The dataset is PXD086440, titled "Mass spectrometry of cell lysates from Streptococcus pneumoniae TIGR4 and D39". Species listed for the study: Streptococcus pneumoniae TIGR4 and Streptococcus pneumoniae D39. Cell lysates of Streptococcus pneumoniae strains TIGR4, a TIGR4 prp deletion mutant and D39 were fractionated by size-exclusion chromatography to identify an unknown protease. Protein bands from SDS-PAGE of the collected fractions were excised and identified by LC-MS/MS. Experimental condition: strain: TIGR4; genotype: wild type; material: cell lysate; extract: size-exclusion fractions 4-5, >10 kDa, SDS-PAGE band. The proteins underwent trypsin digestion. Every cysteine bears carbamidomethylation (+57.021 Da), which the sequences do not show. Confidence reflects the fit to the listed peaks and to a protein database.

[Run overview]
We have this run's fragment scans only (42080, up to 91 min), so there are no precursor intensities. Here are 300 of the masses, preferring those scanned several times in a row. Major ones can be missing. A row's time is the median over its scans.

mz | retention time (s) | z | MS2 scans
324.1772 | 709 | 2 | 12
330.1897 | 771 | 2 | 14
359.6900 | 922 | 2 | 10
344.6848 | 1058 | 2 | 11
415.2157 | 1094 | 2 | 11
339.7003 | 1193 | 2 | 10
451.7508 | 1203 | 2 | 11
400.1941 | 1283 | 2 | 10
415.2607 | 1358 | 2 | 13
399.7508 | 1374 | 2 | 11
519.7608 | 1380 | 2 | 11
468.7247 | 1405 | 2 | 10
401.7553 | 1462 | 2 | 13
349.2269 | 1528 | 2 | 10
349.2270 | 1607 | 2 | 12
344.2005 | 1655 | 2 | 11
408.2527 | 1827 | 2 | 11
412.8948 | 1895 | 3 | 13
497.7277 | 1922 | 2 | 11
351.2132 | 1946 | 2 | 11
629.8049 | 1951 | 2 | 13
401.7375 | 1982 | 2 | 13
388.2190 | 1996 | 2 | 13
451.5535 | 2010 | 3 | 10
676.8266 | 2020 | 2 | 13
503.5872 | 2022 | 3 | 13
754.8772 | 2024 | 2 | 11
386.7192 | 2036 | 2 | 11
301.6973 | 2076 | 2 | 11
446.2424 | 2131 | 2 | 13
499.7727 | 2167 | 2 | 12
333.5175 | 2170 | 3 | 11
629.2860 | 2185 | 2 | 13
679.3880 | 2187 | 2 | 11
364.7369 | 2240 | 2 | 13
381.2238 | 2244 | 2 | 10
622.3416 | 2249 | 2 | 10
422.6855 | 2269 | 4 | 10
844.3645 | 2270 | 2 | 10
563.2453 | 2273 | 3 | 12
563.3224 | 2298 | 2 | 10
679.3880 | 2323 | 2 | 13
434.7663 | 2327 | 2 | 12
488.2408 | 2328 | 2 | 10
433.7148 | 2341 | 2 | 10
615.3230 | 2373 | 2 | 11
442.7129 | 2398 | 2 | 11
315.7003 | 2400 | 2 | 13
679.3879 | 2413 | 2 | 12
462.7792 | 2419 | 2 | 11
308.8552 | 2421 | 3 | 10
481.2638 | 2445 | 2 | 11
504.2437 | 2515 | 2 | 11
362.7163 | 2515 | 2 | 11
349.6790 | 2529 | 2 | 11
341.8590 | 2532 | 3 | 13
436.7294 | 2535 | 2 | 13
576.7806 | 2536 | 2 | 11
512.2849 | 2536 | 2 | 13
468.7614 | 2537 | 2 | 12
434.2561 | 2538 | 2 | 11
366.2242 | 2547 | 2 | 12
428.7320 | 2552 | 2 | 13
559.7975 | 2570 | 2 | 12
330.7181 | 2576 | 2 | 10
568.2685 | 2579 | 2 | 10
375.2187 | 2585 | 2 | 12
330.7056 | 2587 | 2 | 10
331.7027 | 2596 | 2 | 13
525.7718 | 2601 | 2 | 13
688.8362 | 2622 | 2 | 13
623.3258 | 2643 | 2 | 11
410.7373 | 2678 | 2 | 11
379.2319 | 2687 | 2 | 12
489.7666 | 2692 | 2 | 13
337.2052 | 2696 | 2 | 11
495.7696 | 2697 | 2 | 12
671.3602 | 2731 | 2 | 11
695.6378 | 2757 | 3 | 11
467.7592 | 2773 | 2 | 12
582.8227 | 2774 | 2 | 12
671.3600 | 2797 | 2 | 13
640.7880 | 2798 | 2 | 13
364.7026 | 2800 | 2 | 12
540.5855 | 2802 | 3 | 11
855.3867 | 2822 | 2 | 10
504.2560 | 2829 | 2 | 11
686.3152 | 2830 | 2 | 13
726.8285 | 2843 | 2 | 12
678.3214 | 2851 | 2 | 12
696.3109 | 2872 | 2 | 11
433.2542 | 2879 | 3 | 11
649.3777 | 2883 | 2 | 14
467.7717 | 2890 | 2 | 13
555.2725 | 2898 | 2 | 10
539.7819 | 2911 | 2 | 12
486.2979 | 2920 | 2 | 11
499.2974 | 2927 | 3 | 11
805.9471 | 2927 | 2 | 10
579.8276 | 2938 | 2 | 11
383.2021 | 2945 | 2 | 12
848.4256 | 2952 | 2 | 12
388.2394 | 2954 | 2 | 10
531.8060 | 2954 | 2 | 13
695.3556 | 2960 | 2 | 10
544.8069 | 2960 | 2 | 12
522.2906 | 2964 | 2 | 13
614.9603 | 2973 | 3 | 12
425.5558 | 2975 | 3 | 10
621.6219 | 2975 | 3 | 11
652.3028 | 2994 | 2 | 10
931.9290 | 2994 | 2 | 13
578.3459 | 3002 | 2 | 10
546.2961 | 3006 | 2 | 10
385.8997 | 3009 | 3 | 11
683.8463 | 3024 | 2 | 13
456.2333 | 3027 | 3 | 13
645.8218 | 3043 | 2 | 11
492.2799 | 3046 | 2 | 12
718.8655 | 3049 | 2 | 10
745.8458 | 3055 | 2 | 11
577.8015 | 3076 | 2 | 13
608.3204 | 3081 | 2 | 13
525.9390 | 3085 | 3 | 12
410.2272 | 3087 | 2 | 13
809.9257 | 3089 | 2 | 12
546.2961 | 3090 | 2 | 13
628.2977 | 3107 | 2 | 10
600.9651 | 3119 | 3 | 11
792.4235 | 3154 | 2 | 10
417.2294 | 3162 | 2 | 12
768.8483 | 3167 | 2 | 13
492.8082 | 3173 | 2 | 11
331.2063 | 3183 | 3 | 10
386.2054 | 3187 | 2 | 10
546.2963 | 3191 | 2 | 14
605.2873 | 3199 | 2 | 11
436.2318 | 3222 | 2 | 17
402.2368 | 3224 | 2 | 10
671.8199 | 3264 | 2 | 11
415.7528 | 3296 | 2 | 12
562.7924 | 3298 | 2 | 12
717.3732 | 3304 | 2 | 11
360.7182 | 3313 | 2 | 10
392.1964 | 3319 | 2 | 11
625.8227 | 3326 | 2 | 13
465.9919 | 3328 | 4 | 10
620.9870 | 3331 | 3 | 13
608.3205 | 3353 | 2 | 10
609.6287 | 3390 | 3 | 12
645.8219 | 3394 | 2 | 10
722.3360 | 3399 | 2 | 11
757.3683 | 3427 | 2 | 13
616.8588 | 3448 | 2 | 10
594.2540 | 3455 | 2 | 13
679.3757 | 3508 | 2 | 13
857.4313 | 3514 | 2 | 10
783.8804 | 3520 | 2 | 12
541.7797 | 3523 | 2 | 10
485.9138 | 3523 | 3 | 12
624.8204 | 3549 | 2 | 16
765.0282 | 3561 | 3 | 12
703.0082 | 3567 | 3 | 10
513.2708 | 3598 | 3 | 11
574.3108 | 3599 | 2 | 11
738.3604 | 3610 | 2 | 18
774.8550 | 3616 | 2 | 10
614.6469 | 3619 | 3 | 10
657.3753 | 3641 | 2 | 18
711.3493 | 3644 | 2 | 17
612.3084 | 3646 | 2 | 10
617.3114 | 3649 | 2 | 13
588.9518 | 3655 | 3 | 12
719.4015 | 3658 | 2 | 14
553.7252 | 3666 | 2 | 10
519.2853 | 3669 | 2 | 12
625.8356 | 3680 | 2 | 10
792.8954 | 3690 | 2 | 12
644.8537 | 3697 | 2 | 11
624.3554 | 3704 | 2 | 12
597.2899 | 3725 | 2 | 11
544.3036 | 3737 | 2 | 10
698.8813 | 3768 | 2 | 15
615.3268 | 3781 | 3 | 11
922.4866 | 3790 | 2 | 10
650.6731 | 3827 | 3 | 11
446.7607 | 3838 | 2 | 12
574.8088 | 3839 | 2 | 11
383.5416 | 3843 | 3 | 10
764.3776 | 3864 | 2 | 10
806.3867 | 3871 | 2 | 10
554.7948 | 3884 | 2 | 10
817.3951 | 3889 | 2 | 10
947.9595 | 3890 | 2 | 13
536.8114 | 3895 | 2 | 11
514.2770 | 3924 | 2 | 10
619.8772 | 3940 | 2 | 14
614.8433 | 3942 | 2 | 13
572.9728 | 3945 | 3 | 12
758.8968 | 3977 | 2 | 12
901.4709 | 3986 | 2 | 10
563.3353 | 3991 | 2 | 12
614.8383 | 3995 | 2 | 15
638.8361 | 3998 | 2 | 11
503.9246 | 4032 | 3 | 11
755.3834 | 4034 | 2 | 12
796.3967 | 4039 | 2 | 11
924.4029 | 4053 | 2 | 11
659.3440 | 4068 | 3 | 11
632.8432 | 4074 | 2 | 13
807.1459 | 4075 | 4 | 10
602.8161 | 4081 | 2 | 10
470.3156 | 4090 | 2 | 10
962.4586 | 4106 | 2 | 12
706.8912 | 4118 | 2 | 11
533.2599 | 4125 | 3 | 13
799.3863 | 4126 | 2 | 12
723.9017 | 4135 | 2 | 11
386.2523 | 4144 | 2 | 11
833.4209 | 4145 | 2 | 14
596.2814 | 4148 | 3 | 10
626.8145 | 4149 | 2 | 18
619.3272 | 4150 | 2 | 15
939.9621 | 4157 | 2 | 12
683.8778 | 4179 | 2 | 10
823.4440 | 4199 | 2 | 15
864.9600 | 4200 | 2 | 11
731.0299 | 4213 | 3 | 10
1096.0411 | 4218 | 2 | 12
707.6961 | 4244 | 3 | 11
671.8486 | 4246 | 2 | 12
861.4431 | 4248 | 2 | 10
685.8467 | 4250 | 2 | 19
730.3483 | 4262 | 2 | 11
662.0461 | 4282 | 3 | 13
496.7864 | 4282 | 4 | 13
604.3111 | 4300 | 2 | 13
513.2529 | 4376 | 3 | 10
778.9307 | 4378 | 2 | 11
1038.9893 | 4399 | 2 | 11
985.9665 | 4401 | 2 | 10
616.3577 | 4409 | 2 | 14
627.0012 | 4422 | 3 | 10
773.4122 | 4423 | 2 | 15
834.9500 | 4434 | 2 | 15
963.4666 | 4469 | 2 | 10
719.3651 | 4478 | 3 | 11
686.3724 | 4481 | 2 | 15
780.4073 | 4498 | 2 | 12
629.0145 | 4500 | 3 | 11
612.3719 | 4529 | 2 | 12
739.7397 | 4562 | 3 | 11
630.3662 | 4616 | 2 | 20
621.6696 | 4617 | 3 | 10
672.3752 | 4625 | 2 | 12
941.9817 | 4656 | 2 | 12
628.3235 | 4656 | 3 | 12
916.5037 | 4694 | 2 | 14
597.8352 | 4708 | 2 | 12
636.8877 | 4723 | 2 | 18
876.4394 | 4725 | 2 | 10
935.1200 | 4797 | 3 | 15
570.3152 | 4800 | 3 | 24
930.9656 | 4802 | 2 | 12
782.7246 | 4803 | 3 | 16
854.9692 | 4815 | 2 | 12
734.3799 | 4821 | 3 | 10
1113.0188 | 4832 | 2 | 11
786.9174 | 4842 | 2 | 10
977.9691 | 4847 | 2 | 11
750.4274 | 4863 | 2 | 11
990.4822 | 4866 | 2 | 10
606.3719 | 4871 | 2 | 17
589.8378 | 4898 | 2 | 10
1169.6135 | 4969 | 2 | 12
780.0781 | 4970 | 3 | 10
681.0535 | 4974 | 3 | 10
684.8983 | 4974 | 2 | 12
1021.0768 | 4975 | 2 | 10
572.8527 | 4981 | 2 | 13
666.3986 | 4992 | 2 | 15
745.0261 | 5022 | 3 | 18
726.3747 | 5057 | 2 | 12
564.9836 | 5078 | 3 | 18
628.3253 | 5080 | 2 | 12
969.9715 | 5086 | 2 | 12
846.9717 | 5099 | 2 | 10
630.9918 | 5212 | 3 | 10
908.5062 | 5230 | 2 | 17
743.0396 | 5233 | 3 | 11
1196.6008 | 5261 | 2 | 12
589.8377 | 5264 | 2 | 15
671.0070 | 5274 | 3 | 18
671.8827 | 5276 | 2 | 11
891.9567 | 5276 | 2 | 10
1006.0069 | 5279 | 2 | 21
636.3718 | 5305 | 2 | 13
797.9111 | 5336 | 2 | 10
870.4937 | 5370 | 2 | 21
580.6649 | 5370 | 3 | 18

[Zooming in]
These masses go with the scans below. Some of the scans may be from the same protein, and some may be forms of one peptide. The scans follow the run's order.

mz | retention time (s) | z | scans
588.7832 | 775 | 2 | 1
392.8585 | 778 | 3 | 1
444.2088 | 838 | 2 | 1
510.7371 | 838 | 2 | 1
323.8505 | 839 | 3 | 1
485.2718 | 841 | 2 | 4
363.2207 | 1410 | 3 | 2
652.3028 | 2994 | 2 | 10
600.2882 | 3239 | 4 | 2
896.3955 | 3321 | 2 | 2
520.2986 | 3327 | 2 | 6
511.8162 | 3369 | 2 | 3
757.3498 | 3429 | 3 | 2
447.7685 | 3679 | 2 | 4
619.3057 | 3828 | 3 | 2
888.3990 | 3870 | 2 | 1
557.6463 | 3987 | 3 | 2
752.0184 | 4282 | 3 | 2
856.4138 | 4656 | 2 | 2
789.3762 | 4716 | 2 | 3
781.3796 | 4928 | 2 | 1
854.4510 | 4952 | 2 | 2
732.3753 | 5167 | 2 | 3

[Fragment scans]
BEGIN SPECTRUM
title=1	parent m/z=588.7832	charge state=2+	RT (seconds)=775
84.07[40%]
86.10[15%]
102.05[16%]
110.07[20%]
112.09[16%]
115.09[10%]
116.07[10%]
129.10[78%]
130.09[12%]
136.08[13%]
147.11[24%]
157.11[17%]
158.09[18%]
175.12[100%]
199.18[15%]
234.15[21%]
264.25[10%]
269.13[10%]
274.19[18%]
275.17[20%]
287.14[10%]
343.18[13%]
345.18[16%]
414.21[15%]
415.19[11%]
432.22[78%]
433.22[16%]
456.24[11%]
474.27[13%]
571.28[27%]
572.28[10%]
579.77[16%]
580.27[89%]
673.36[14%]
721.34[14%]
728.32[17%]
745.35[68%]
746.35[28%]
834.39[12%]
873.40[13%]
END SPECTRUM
Assigned peaks:
mz,ion
86.10,immonium L/I
102.05,immonium E
112.09,immonium R-NH3
157.11,y1-H2O
158.09,y1-NH3
175.12,y1
287.14,y2-NH3
343.18,b3
414.21,y3-H2O
415.19,y3-NH3
432.22,y3
579.77,prec-H2O(2+)
580.27,prec-NH3(2+)
728.32,b7-NH3
745.35,b7
834.39,y7
873.40,b8
Candidates:
1. RGELSSDQER [0.90]
Protein: Phosphoenolpyruvate carboxylase (ppc, Q97QX6)

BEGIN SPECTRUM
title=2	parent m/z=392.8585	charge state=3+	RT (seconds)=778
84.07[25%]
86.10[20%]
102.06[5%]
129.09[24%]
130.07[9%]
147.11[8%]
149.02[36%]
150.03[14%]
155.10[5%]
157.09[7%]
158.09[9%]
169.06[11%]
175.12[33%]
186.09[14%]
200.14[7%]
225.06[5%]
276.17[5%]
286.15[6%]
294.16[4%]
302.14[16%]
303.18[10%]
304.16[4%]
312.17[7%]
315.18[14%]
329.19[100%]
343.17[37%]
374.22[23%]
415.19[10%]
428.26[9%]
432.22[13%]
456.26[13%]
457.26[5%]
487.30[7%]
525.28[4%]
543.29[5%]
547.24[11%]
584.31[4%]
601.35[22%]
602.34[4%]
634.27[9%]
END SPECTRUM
The same neutral mass as scan 1, at another charge and at about the same time. Shared peaks include that scan's b3, y1 and y3.
Assigned peaks:
mz,ion
86.10,immonium L/I
102.06,immonium E
158.09,y1-NH3
175.12,y1
286.15,y2-H2O
304.16,y2
315.18,a3
343.17,b3
415.19,y3-NH3
428.26,a4
432.22,y3
456.26,b4
525.28,b5-H2O
543.29,b5
547.24,y4
634.27,y5
Candidates:
1. RGELSSDQER [0.99]
Protein: Phosphoenolpyruvate carboxylase (ppc, Q97QX6)
Further peaks fit a co-eluting peptide: GQNIAGAR, 2+, precursor 393.71. Ions: b2 186.09, y3 303.18, y4 374.22, y5 487.30, y6 601.35

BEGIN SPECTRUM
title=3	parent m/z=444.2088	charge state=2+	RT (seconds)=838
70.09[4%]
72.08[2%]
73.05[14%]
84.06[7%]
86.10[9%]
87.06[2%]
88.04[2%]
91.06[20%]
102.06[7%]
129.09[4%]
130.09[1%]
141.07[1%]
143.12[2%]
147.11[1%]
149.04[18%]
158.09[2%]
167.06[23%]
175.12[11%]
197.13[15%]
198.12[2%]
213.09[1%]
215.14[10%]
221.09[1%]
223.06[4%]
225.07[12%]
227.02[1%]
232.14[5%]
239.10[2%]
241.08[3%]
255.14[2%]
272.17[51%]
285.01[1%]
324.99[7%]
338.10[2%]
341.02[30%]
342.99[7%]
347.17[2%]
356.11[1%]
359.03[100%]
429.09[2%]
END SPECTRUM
Assigned peaks:
mz,ion
86.10,immonium L/I
88.04,immonium D
102.06,a1
158.09,y1-NH3
175.12,y1
215.14,a2
255.14,y2-NH3
272.17,y2
Candidates:
1. ELEEDPR [0.85]
2. something unlisted [0.15]
Protein: Phosphoenolpyruvate carboxylase (ppc, Q97QX6)

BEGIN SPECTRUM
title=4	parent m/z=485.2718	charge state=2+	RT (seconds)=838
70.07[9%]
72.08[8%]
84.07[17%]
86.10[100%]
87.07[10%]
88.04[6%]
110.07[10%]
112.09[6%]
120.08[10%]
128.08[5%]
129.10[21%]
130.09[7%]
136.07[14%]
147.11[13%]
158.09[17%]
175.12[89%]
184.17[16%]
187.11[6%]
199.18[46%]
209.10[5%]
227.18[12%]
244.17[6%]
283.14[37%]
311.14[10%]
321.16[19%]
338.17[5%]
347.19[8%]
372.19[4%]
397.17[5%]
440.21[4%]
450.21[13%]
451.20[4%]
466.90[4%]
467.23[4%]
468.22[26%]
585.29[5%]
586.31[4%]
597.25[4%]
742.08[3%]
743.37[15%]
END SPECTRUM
Assigned peaks:
mz,ion
86.10,immonium L/I
110.07,immonium H
129.10,y1-H2O
130.09,y1-NH3
147.11,y1
199.18,a2
227.18,b2
347.19,y3
372.19,y7(2+)
467.23,y4-NH3
585.29,y5
743.37,y7
Candidates:
1. ILSATHAEK [0.90]
Protein: Phosphoenolpyruvate carboxylase (ppc, Q97QX6)

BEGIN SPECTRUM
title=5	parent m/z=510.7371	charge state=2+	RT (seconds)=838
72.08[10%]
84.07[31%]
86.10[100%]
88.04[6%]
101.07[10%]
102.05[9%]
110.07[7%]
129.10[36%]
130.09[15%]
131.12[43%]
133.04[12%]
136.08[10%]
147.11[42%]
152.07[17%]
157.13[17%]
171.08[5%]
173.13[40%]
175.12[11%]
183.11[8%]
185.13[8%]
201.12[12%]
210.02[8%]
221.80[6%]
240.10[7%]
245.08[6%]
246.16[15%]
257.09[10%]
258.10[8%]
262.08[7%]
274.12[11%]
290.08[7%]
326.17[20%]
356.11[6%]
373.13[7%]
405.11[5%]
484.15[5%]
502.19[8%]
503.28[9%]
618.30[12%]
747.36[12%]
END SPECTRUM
Assigned peaks:
mz,ion
72.08,immonium V
86.10,immonium L/I
88.04,immonium D
101.07,immonium Q
102.05,immonium E
129.10,y1-H2O
130.09,y1-NH3
133.04,immonium C(cam)
147.11,y1
274.12,b2
405.11,int(CED)
503.28,y4
618.30,y5
747.36,y6
Candidates:
1. LCEDEQVK [0.95]
Protein: Phosphoenolpyruvate carboxylase (ppc, Q97QX6)

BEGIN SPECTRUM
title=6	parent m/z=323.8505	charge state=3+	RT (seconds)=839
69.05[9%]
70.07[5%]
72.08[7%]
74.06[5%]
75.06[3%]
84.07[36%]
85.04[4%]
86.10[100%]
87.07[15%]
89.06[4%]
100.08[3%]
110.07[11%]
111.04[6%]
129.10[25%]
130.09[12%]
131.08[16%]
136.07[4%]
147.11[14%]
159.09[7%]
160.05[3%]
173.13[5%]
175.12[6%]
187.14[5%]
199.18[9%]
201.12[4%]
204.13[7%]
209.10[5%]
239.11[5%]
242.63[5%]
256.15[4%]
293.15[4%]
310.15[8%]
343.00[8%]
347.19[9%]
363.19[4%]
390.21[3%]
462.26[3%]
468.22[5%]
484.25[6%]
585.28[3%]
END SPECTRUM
Assigned peaks:
mz,ion
74.06,y1(2+)
86.10,immonium L/I
110.07,immonium H
130.09,y1-NH3
147.11,y1
173.13,int(LS-CO)
199.18,a2
201.12,int(LS)
209.10,int(HA)
239.11,int(TH)
242.63,y4(2+)
293.15,y5(2+)
310.15,int(ATH)
347.19,y3
484.25,y4
Candidates:
1. ILSATHAEK [0.95]
Protein: Phosphoenolpyruvate carboxylase (ppc, Q97QX6)

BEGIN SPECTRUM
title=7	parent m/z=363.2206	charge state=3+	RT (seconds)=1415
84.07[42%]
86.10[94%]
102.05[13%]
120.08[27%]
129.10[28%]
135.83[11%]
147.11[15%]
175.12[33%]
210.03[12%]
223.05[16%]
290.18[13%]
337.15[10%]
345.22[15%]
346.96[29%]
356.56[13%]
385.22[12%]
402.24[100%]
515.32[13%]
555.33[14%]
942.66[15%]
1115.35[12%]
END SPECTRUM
Assigned peaks:
mz,ion
86.10,immonium L/I
102.05,immonium E
175.12,y1
345.22,y3
385.22,y4-NH3
402.24,y4
Candidates:
1. KTITEIGGLR [0.90]
Protein: Phosphoenolpyruvate carboxylase (ppc, Q97QX6)

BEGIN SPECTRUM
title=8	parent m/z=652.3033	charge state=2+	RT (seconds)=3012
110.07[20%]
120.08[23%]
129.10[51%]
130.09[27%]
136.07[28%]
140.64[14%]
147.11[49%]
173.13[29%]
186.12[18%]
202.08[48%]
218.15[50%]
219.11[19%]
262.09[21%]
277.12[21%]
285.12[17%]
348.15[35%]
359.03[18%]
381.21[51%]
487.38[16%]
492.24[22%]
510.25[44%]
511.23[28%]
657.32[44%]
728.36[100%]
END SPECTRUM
Assigned peaks:
mz,ion
120.08,immonium F
129.10,y1-H2O
130.09,y1-NH3
136.07,immonium Y
147.11,y1
202.08,b2
218.15,y2
219.11,int(AF)
285.12,b3-CH4SO
348.15,int(AFE)
381.21,y3
492.24,y4-H2O
510.25,y4
657.32,y5
728.36,y6
Candidates:
1. SNM[Oxidation]NIAFEYAK [0.99]
Protein: Phosphoenolpyruvate carboxylase (ppc, Q97QX6)

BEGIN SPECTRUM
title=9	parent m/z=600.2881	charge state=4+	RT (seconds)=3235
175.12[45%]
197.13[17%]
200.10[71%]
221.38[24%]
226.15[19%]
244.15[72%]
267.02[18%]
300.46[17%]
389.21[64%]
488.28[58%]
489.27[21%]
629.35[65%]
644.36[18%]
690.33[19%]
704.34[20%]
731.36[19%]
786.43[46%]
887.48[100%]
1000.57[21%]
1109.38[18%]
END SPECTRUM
Assigned peaks:
mz,ion
175.12,y1
389.21,y3
488.28,y4
704.34,b12(2+)
731.36,y6
Candidates:
1. KSDTNTPNRYETIM[Oxidation]DQVVDR [0.90]
Protein: Phosphoenolpyruvate carboxylase (ppc, Q97QX6)

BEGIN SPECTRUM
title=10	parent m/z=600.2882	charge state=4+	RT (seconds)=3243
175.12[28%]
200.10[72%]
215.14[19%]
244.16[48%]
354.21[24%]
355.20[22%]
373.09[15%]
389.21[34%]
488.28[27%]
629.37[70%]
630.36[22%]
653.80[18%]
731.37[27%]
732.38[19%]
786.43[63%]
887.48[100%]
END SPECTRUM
The same precursor as scan 9 and at about the same time. Shared peaks include scan 9's y1, y3, y4 and y6.
Assigned peaks:
mz,ion
175.12,y1
389.21,y3
488.28,y4
653.80,b11(2+)
731.37,y6
Candidates:
1. KSDTNTPNRYETIM[Oxidation]DQVVDR [0.90]
Protein: Phosphoenolpyruvate carboxylase (ppc, Q97QX6)

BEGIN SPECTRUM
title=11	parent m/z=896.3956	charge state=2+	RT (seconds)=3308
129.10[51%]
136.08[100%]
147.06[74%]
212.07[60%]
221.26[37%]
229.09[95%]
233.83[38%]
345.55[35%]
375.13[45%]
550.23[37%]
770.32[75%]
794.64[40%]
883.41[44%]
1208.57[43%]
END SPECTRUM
Assigned peaks:
mz,ion
129.10,y1-H2O
136.08,immonium Y
212.07,b2-NH3
229.09,b2
375.13,b3-NH3
770.32,y7
883.41,y8
Candidates:
1. NNYQEIM[Oxidation]LGYSDSNK [0.60]
2. something unlisted [0.40]
Protein: Phosphoenolpyruvate carboxylase (ppc, Q97QX6), if the peptide is right

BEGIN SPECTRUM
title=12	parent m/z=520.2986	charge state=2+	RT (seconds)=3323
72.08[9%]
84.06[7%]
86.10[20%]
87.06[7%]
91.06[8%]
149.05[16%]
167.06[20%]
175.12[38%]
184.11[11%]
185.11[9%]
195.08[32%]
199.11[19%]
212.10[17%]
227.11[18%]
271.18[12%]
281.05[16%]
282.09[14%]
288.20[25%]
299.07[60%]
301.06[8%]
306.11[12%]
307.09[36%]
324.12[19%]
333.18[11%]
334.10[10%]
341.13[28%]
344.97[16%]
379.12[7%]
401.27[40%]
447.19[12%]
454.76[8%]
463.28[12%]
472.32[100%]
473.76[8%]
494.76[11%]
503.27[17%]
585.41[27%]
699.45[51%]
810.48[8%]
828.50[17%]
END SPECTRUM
Assigned peaks:
mz,ion
86.10,immonium L/I
87.06,a1
175.12,y1
184.11,a2
195.08,b2-NH3
212.10,b2
271.18,y2-NH3
288.20,y2
324.12,b3-NH3
454.76,y8-NH3(2+)
463.28,y8(2+)
472.32,y4
585.41,y5
699.45,y6
810.48,y7-H2O
828.50,y7
Candidates:
1. NPENIAILR [0.99]
Protein: Phosphoenolpyruvate carboxylase (ppc, Q97QX6)

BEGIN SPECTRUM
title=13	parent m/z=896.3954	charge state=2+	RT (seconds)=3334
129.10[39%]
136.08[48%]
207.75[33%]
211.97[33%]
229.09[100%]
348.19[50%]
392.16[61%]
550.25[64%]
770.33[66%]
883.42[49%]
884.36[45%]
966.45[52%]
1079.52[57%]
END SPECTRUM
Assigned peaks:
mz,ion
129.10,y1-H2O
136.08,immonium Y
229.09,b2
348.19,y3
392.16,b3
550.25,y5
770.33,y7
883.42,y8
966.45,y9-CH4SO
Candidates:
1. NNYQEIM[Oxidation]LGYSDSNK [0.90]
Protein: Phosphoenolpyruvate carboxylase (ppc, Q97QX6)

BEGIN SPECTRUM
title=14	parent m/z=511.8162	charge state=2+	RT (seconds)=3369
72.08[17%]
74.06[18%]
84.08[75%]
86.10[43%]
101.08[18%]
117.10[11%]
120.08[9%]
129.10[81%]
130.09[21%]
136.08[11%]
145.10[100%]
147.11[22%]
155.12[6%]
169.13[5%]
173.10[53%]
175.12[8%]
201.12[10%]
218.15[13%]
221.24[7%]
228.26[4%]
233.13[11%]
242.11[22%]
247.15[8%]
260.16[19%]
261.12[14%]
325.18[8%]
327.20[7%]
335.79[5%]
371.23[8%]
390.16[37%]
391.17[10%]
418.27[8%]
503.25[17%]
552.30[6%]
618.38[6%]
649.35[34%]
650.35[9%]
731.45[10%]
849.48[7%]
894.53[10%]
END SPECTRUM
Assigned peaks:
mz,ion
86.10,immonium L/I
129.10,y1-H2O
136.08,immonium Y
147.11,y1
201.12,y2-NH3
218.15,y2
418.27,y4
618.38,y6
731.45,y7
894.53,y8
Candidates:
1. KYLSLSLAK [0.99]
Protein: Phosphoenolpyruvate carboxylase (ppc, Q97QX6)

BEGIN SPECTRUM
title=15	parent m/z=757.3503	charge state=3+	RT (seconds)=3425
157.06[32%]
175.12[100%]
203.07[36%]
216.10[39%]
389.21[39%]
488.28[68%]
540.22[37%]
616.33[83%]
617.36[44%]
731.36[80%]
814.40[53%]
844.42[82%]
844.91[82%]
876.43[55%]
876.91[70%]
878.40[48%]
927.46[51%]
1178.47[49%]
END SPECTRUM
Compared with scan 9, the neutral mass is about 128.09 Da lighter. Shared peaks include that scan's y1, y3, y4 and y6.
Assigned peaks:
mz,ion
175.12,y1
203.07,b2
216.10,int(TN)
389.21,y3
488.28,y4
616.33,y5
731.36,y6
844.42,y14-CH4SO(2+)
876.43,y14(2+)
878.40,y7
Candidates:
1. SDTNTPNRYETIM[Oxidation]DQVVDR [0.90]
Protein: Phosphoenolpyruvate carboxylase (ppc, Q97QX6)

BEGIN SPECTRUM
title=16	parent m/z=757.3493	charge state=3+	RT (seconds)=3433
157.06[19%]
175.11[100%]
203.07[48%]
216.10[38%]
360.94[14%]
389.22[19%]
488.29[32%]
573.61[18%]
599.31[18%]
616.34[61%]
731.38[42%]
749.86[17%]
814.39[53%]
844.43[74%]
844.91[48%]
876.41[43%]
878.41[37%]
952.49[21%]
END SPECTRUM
Same precursor as scan 15 and at about the same time. Recurring here: scan 15's b2, y4, y5, y6, y7 and y14(2+).
Assigned peaks:
mz,ion
203.07,b2
216.10,int(TN)
389.22,y3
488.29,y4
599.31,y5-NH3
616.34,y5
731.38,y6
844.43,y14-CH4SO(2+)
876.41,y14(2+)
878.41,y7
Candidates:
1. SDTNTPNRYETIM[Oxidation]DQVVDR [0.90]
Protein: Phosphoenolpyruvate carboxylase (ppc, Q97QX6)

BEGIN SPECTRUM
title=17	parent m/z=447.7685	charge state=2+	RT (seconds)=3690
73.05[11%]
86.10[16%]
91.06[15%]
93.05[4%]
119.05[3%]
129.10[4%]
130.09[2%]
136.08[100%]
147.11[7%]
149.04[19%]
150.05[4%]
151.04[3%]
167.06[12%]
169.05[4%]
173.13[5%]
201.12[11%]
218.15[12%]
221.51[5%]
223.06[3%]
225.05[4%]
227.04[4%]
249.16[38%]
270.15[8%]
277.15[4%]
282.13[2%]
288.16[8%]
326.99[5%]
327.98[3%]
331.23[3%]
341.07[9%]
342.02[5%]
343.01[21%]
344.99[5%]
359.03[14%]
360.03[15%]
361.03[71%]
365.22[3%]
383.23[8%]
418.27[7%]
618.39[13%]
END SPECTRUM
Compared with scan 14, the neutral mass is about 128.10 Da lighter. Shared peaks include that scan's y1, y2, y4 and y6.
Assigned peaks:
mz,ion
86.10,immonium L/I
129.10,y1-H2O
130.09,y1-NH3
136.08,immonium Y
147.11,y1
201.12,y2-NH3
218.15,y2
249.16,a2
270.15,int(SLS-H2O)
277.15,b2
288.16,int(SLS)
331.23,y3
418.27,y4
618.39,y6
Candidates:
1. YLSLSLAK [0.99]
Protein: Phosphoenolpyruvate carboxylase (ppc, Q97QX6)

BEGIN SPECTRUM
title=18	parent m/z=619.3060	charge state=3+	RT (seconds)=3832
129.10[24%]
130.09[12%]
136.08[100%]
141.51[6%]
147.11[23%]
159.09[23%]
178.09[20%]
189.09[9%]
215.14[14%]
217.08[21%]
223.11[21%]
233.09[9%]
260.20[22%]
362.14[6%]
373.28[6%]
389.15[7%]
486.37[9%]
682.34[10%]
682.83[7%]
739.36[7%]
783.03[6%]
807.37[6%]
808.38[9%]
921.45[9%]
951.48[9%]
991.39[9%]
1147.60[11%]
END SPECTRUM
Assigned peaks:
mz,ion
129.10,y1-H2O
130.09,y1-NH3
136.08,immonium Y
147.11,y1
189.09,int(SE-CO)
217.08,int(SE)
223.11,a2
233.09,b2-H2O
260.20,y2
362.14,b3-H2O
373.28,y3
389.15,int(CDL)
486.37,y4
682.34,y11(2+)
1147.60,y9
Candidates:
1. YSELSEEEKCDLLLK [0.90]
Protein: Phosphoenolpyruvate carboxylase (ppc, Q97QX6)

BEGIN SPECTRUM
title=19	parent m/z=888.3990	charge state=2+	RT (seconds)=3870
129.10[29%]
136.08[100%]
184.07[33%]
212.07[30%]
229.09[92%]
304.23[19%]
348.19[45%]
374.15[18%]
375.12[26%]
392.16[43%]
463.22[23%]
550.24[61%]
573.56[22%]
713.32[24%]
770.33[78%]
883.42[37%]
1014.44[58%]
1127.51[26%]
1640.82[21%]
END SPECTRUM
Relative to scan 13, the neutral mass is about 15.99 Da lighter. The peaks in common include that scan's b2, b3, y3, y5, y7 and y8.
Assigned peaks:
mz,ion
129.10,y1-H2O
136.08,immonium Y
212.07,b2-NH3
229.09,b2
348.19,y3
374.15,b3-H2O
375.12,b3-NH3
392.16,b3
463.22,y4
550.24,y5
713.32,y6
770.33,y7
883.42,y8
1014.44,y9
Candidates:
1. NNYQEIMLGYSDSNK [0.99]
Protein: Phosphoenolpyruvate carboxylase (ppc, Q97QX6)

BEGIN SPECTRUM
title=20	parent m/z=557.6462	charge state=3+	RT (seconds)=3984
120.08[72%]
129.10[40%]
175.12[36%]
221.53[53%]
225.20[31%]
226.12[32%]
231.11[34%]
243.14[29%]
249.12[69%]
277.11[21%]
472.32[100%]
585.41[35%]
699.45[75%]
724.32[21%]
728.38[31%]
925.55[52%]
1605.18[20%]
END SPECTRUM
Against scan 12, this peptide measures about 631.33 Da heavier. Recurring here: scan 12's y1, y4, y5 and y6.
Assigned peaks:
mz,ion
120.08,immonium F
175.12,y1
249.12,a2
277.11,b2
472.32,y4
585.41,y5
699.45,y6
728.38,b6-H2O
925.55,y8
Candidates:
1. EFINKNPENIAILR [0.90]
Protein: Phosphoenolpyruvate carboxylase (ppc, Q97QX6)

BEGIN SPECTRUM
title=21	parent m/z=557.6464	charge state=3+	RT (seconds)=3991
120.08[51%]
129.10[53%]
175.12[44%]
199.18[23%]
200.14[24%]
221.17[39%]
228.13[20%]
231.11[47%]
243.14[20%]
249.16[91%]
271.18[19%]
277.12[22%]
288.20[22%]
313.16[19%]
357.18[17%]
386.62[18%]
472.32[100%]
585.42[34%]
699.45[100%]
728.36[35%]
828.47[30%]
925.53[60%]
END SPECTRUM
The same precursor as scan 20 and at about the same time. Shared peaks include that scan's b2, y1, y4, y5, y6 and y8.
Assigned peaks:
mz,ion
120.08,immonium F
175.12,y1
200.14,int(IN-CO)
228.13,int(IN)
243.14,int(NK)
271.18,y2-NH3
277.12,b2
288.20,y2
357.18,int(NKN)
472.32,y4
585.42,y5
699.45,y6
728.36,b6-H2O
925.53,y8
Candidates:
1. EFINKNPENIAILR [0.99]
Protein: Phosphoenolpyruvate carboxylase (ppc, Q97QX6)

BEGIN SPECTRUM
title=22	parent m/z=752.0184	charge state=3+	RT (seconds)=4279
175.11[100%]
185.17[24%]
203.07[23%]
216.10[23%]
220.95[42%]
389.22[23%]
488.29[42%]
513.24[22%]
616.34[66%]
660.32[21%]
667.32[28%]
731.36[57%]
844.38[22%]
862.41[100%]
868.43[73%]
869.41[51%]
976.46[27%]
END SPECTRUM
Against scan 16, the neutral mass is about 15.99 Da lighter. Shared peaks include that scan's b2, y3, y5 and y6. Moved by the same mass, divided by the ion's charge: that scan's y7 to 862.41, y14(2+) to 868.43.
Assigned peaks:
mz,ion
203.07,b2
216.10,int(TN)
389.22,y3
616.34,y5
731.36,y6
844.38,y7-H2O
862.41,y7
868.43,y14(2+)
Candidates:
1. SDTNTPNRYETIMDQVVDR [0.90]
Protein: Phosphoenolpyruvate carboxylase (ppc, Q97QX6)

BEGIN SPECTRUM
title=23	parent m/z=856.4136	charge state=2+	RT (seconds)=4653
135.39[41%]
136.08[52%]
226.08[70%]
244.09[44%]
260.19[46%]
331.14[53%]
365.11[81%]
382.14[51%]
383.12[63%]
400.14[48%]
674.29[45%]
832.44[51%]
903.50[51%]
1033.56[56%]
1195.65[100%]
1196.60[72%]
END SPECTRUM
Assigned peaks:
mz,ion
136.08,immonium Y
226.08,b2-H2O
244.09,b2
260.19,y2
400.14,b4-H2O
832.44,y7
903.50,y8
Candidates:
1. QDSSVYEACVAELLK [0.90]
Protein: Phosphoenolpyruvate carboxylase (ppc, Q97QX6)

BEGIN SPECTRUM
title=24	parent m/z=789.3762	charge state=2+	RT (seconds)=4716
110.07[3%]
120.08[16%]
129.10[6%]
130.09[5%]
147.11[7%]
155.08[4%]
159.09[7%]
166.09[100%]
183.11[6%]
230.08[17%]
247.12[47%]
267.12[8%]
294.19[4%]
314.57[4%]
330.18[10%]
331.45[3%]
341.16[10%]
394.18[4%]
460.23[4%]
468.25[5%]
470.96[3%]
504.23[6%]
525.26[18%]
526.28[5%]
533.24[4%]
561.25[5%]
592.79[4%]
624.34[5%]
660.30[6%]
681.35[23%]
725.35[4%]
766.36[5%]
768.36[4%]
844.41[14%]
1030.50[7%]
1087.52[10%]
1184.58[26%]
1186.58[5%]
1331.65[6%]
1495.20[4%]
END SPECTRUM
Assigned peaks:
mz,ion
120.08,immonium F
129.10,y1-H2O
130.09,y1-NH3
147.11,y1
155.08,int(PG)
159.09,immonium W
183.11,b2-CH4SO
247.12,b2
341.16,int(PGW)
394.18,b3
468.25,y4
525.26,y5
592.79,y11(2+)
624.34,y6
681.35,y7
844.41,y8
1030.50,y9
1087.52,y10
1184.58,y11
1331.65,y12
Candidates:
1. VM[Oxidation]FPGWYGVGSSFK [0.99]
Protein: Phosphoenolpyruvate carboxylase (ppc, Q97QX6)

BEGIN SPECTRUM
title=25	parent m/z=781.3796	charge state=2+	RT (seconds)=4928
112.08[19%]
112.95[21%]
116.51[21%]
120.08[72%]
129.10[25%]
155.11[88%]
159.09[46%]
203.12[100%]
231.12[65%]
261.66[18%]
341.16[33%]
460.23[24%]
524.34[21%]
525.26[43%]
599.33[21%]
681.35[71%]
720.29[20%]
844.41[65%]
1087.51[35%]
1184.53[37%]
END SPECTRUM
Against scan 24, the neutral mass is about 15.99 Da lighter. The peaks in common include scan 24's y5, y7, y8 and y10. Moved by the same mass: scan 24's b2 to 231.12.
Assigned peaks:
mz,ion
120.08,immonium F
129.10,y1-H2O
159.09,immonium W
203.12,a2
231.12,b2
525.26,y5
681.35,y7
844.41,y8
1087.51,y10
Candidates:
1. VMFPGWYGVGSSFK [0.90]
Protein: Phosphoenolpyruvate carboxylase (ppc, Q97QX6)

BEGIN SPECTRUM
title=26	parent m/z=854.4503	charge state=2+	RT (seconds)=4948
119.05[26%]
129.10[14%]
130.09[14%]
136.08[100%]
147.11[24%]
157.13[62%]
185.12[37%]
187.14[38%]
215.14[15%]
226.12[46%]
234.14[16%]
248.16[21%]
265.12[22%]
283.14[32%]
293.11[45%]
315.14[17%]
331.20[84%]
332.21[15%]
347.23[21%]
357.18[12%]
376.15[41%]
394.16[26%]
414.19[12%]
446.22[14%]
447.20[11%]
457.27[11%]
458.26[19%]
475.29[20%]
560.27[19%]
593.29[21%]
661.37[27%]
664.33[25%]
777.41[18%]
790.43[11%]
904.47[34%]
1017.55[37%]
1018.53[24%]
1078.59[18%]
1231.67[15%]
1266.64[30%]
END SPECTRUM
Assigned peaks:
mz,ion
129.10,y1-H2O
130.09,y1-NH3
136.08,immonium Y
147.11,y1
248.16,y2
347.23,y3
357.18,int(LNE)
394.16,int(YET)
457.27,y4-H2O
458.26,y4-NH3
475.29,y4
560.27,b5-H2O
661.37,y5
790.43,y6
904.47,y7
1017.55,y8
1231.67,y10
Candidates:
1. AIYETILNEWQVTK [0.99]
Protein: Phosphoenolpyruvate carboxylase (ppc, Q97QX6)
Further peaks fit a co-eluting peptide: TLPQGMTSLLAFDPSK, 2+, precursor 853.44. Ions: b2 215.14, y5 593.29, y6 664.33, y7 777.41, y10 1078.59, y12 1266.64

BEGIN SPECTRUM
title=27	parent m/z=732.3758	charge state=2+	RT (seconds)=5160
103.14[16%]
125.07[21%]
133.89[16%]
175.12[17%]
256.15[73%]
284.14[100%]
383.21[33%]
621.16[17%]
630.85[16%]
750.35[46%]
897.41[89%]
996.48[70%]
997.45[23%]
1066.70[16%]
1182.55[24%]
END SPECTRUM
Assigned peaks:
mz,ion
175.12,y1
284.14,int(PW)
383.21,int(PWV)
750.35,y6
897.41,y7
996.48,y8
1182.55,y9
Candidates:
1. AIPWVFSWSQSR [0.90]
Protein: Phosphoenolpyruvate carboxylase (ppc, Q97QX6)

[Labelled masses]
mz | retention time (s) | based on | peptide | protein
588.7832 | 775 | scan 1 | RGELSSDQER | ppc
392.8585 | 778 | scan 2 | RGELSSDQER | ppc
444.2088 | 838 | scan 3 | ELEEDPR | ppc
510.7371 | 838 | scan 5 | LCEDEQVK | ppc
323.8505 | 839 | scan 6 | ILSATHAEK | ppc
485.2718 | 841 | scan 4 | ILSATHAEK | ppc
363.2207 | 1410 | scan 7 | KTITEIGGLR | ppc
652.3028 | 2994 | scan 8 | SNM[Oxidation]NIAFEYAK | ppc
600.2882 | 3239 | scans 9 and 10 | KSDTNTPNRYETIM[Oxidation]DQVVDR | ppc
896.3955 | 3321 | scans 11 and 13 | NNYQEIM[Oxidation]LGYSDSNK | ppc
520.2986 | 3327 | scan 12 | NPENIAILR | ppc
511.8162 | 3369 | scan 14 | KYLSLSLAK | ppc
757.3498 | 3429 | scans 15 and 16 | SDTNTPNRYETIM[Oxidation]DQVVDR | ppc
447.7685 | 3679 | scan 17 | YLSLSLAK | ppc
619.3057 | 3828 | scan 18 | YSELSEEEKCDLLLK | ppc
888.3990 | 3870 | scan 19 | NNYQEIMLGYSDSNK | ppc
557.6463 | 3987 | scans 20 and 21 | EFINKNPENIAILR | ppc
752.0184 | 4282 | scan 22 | SDTNTPNRYETIMDQVVDR | ppc
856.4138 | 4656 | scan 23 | QDSSVYEACVAELLK | ppc
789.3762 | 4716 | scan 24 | VM[Oxidation]FPGWYGVGSSFK | ppc
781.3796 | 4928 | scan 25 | VMFPGWYGVGSSFK | ppc
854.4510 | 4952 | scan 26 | AIYETILNEWQVTK | ppc
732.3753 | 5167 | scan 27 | AIPWVFSWSQSR | ppc

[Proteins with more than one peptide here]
- Scans 1, 2, 3, 4, 5, 6, 7, 8, 9, 10, 12, 13, 14, 15, 16, 17, 18, 19, 20, 21, 22, 23, 24, 25, 26 and 27: 18 peptides of Phosphoenolpyruvate carboxylase (ppc, Q97QX6). These scans cover residues 399-413, 421-451, 532-540, 547-561, 662-681, 722-771, 794-826 and 872-881 of its 898 residues. Scan 11 may belong here too.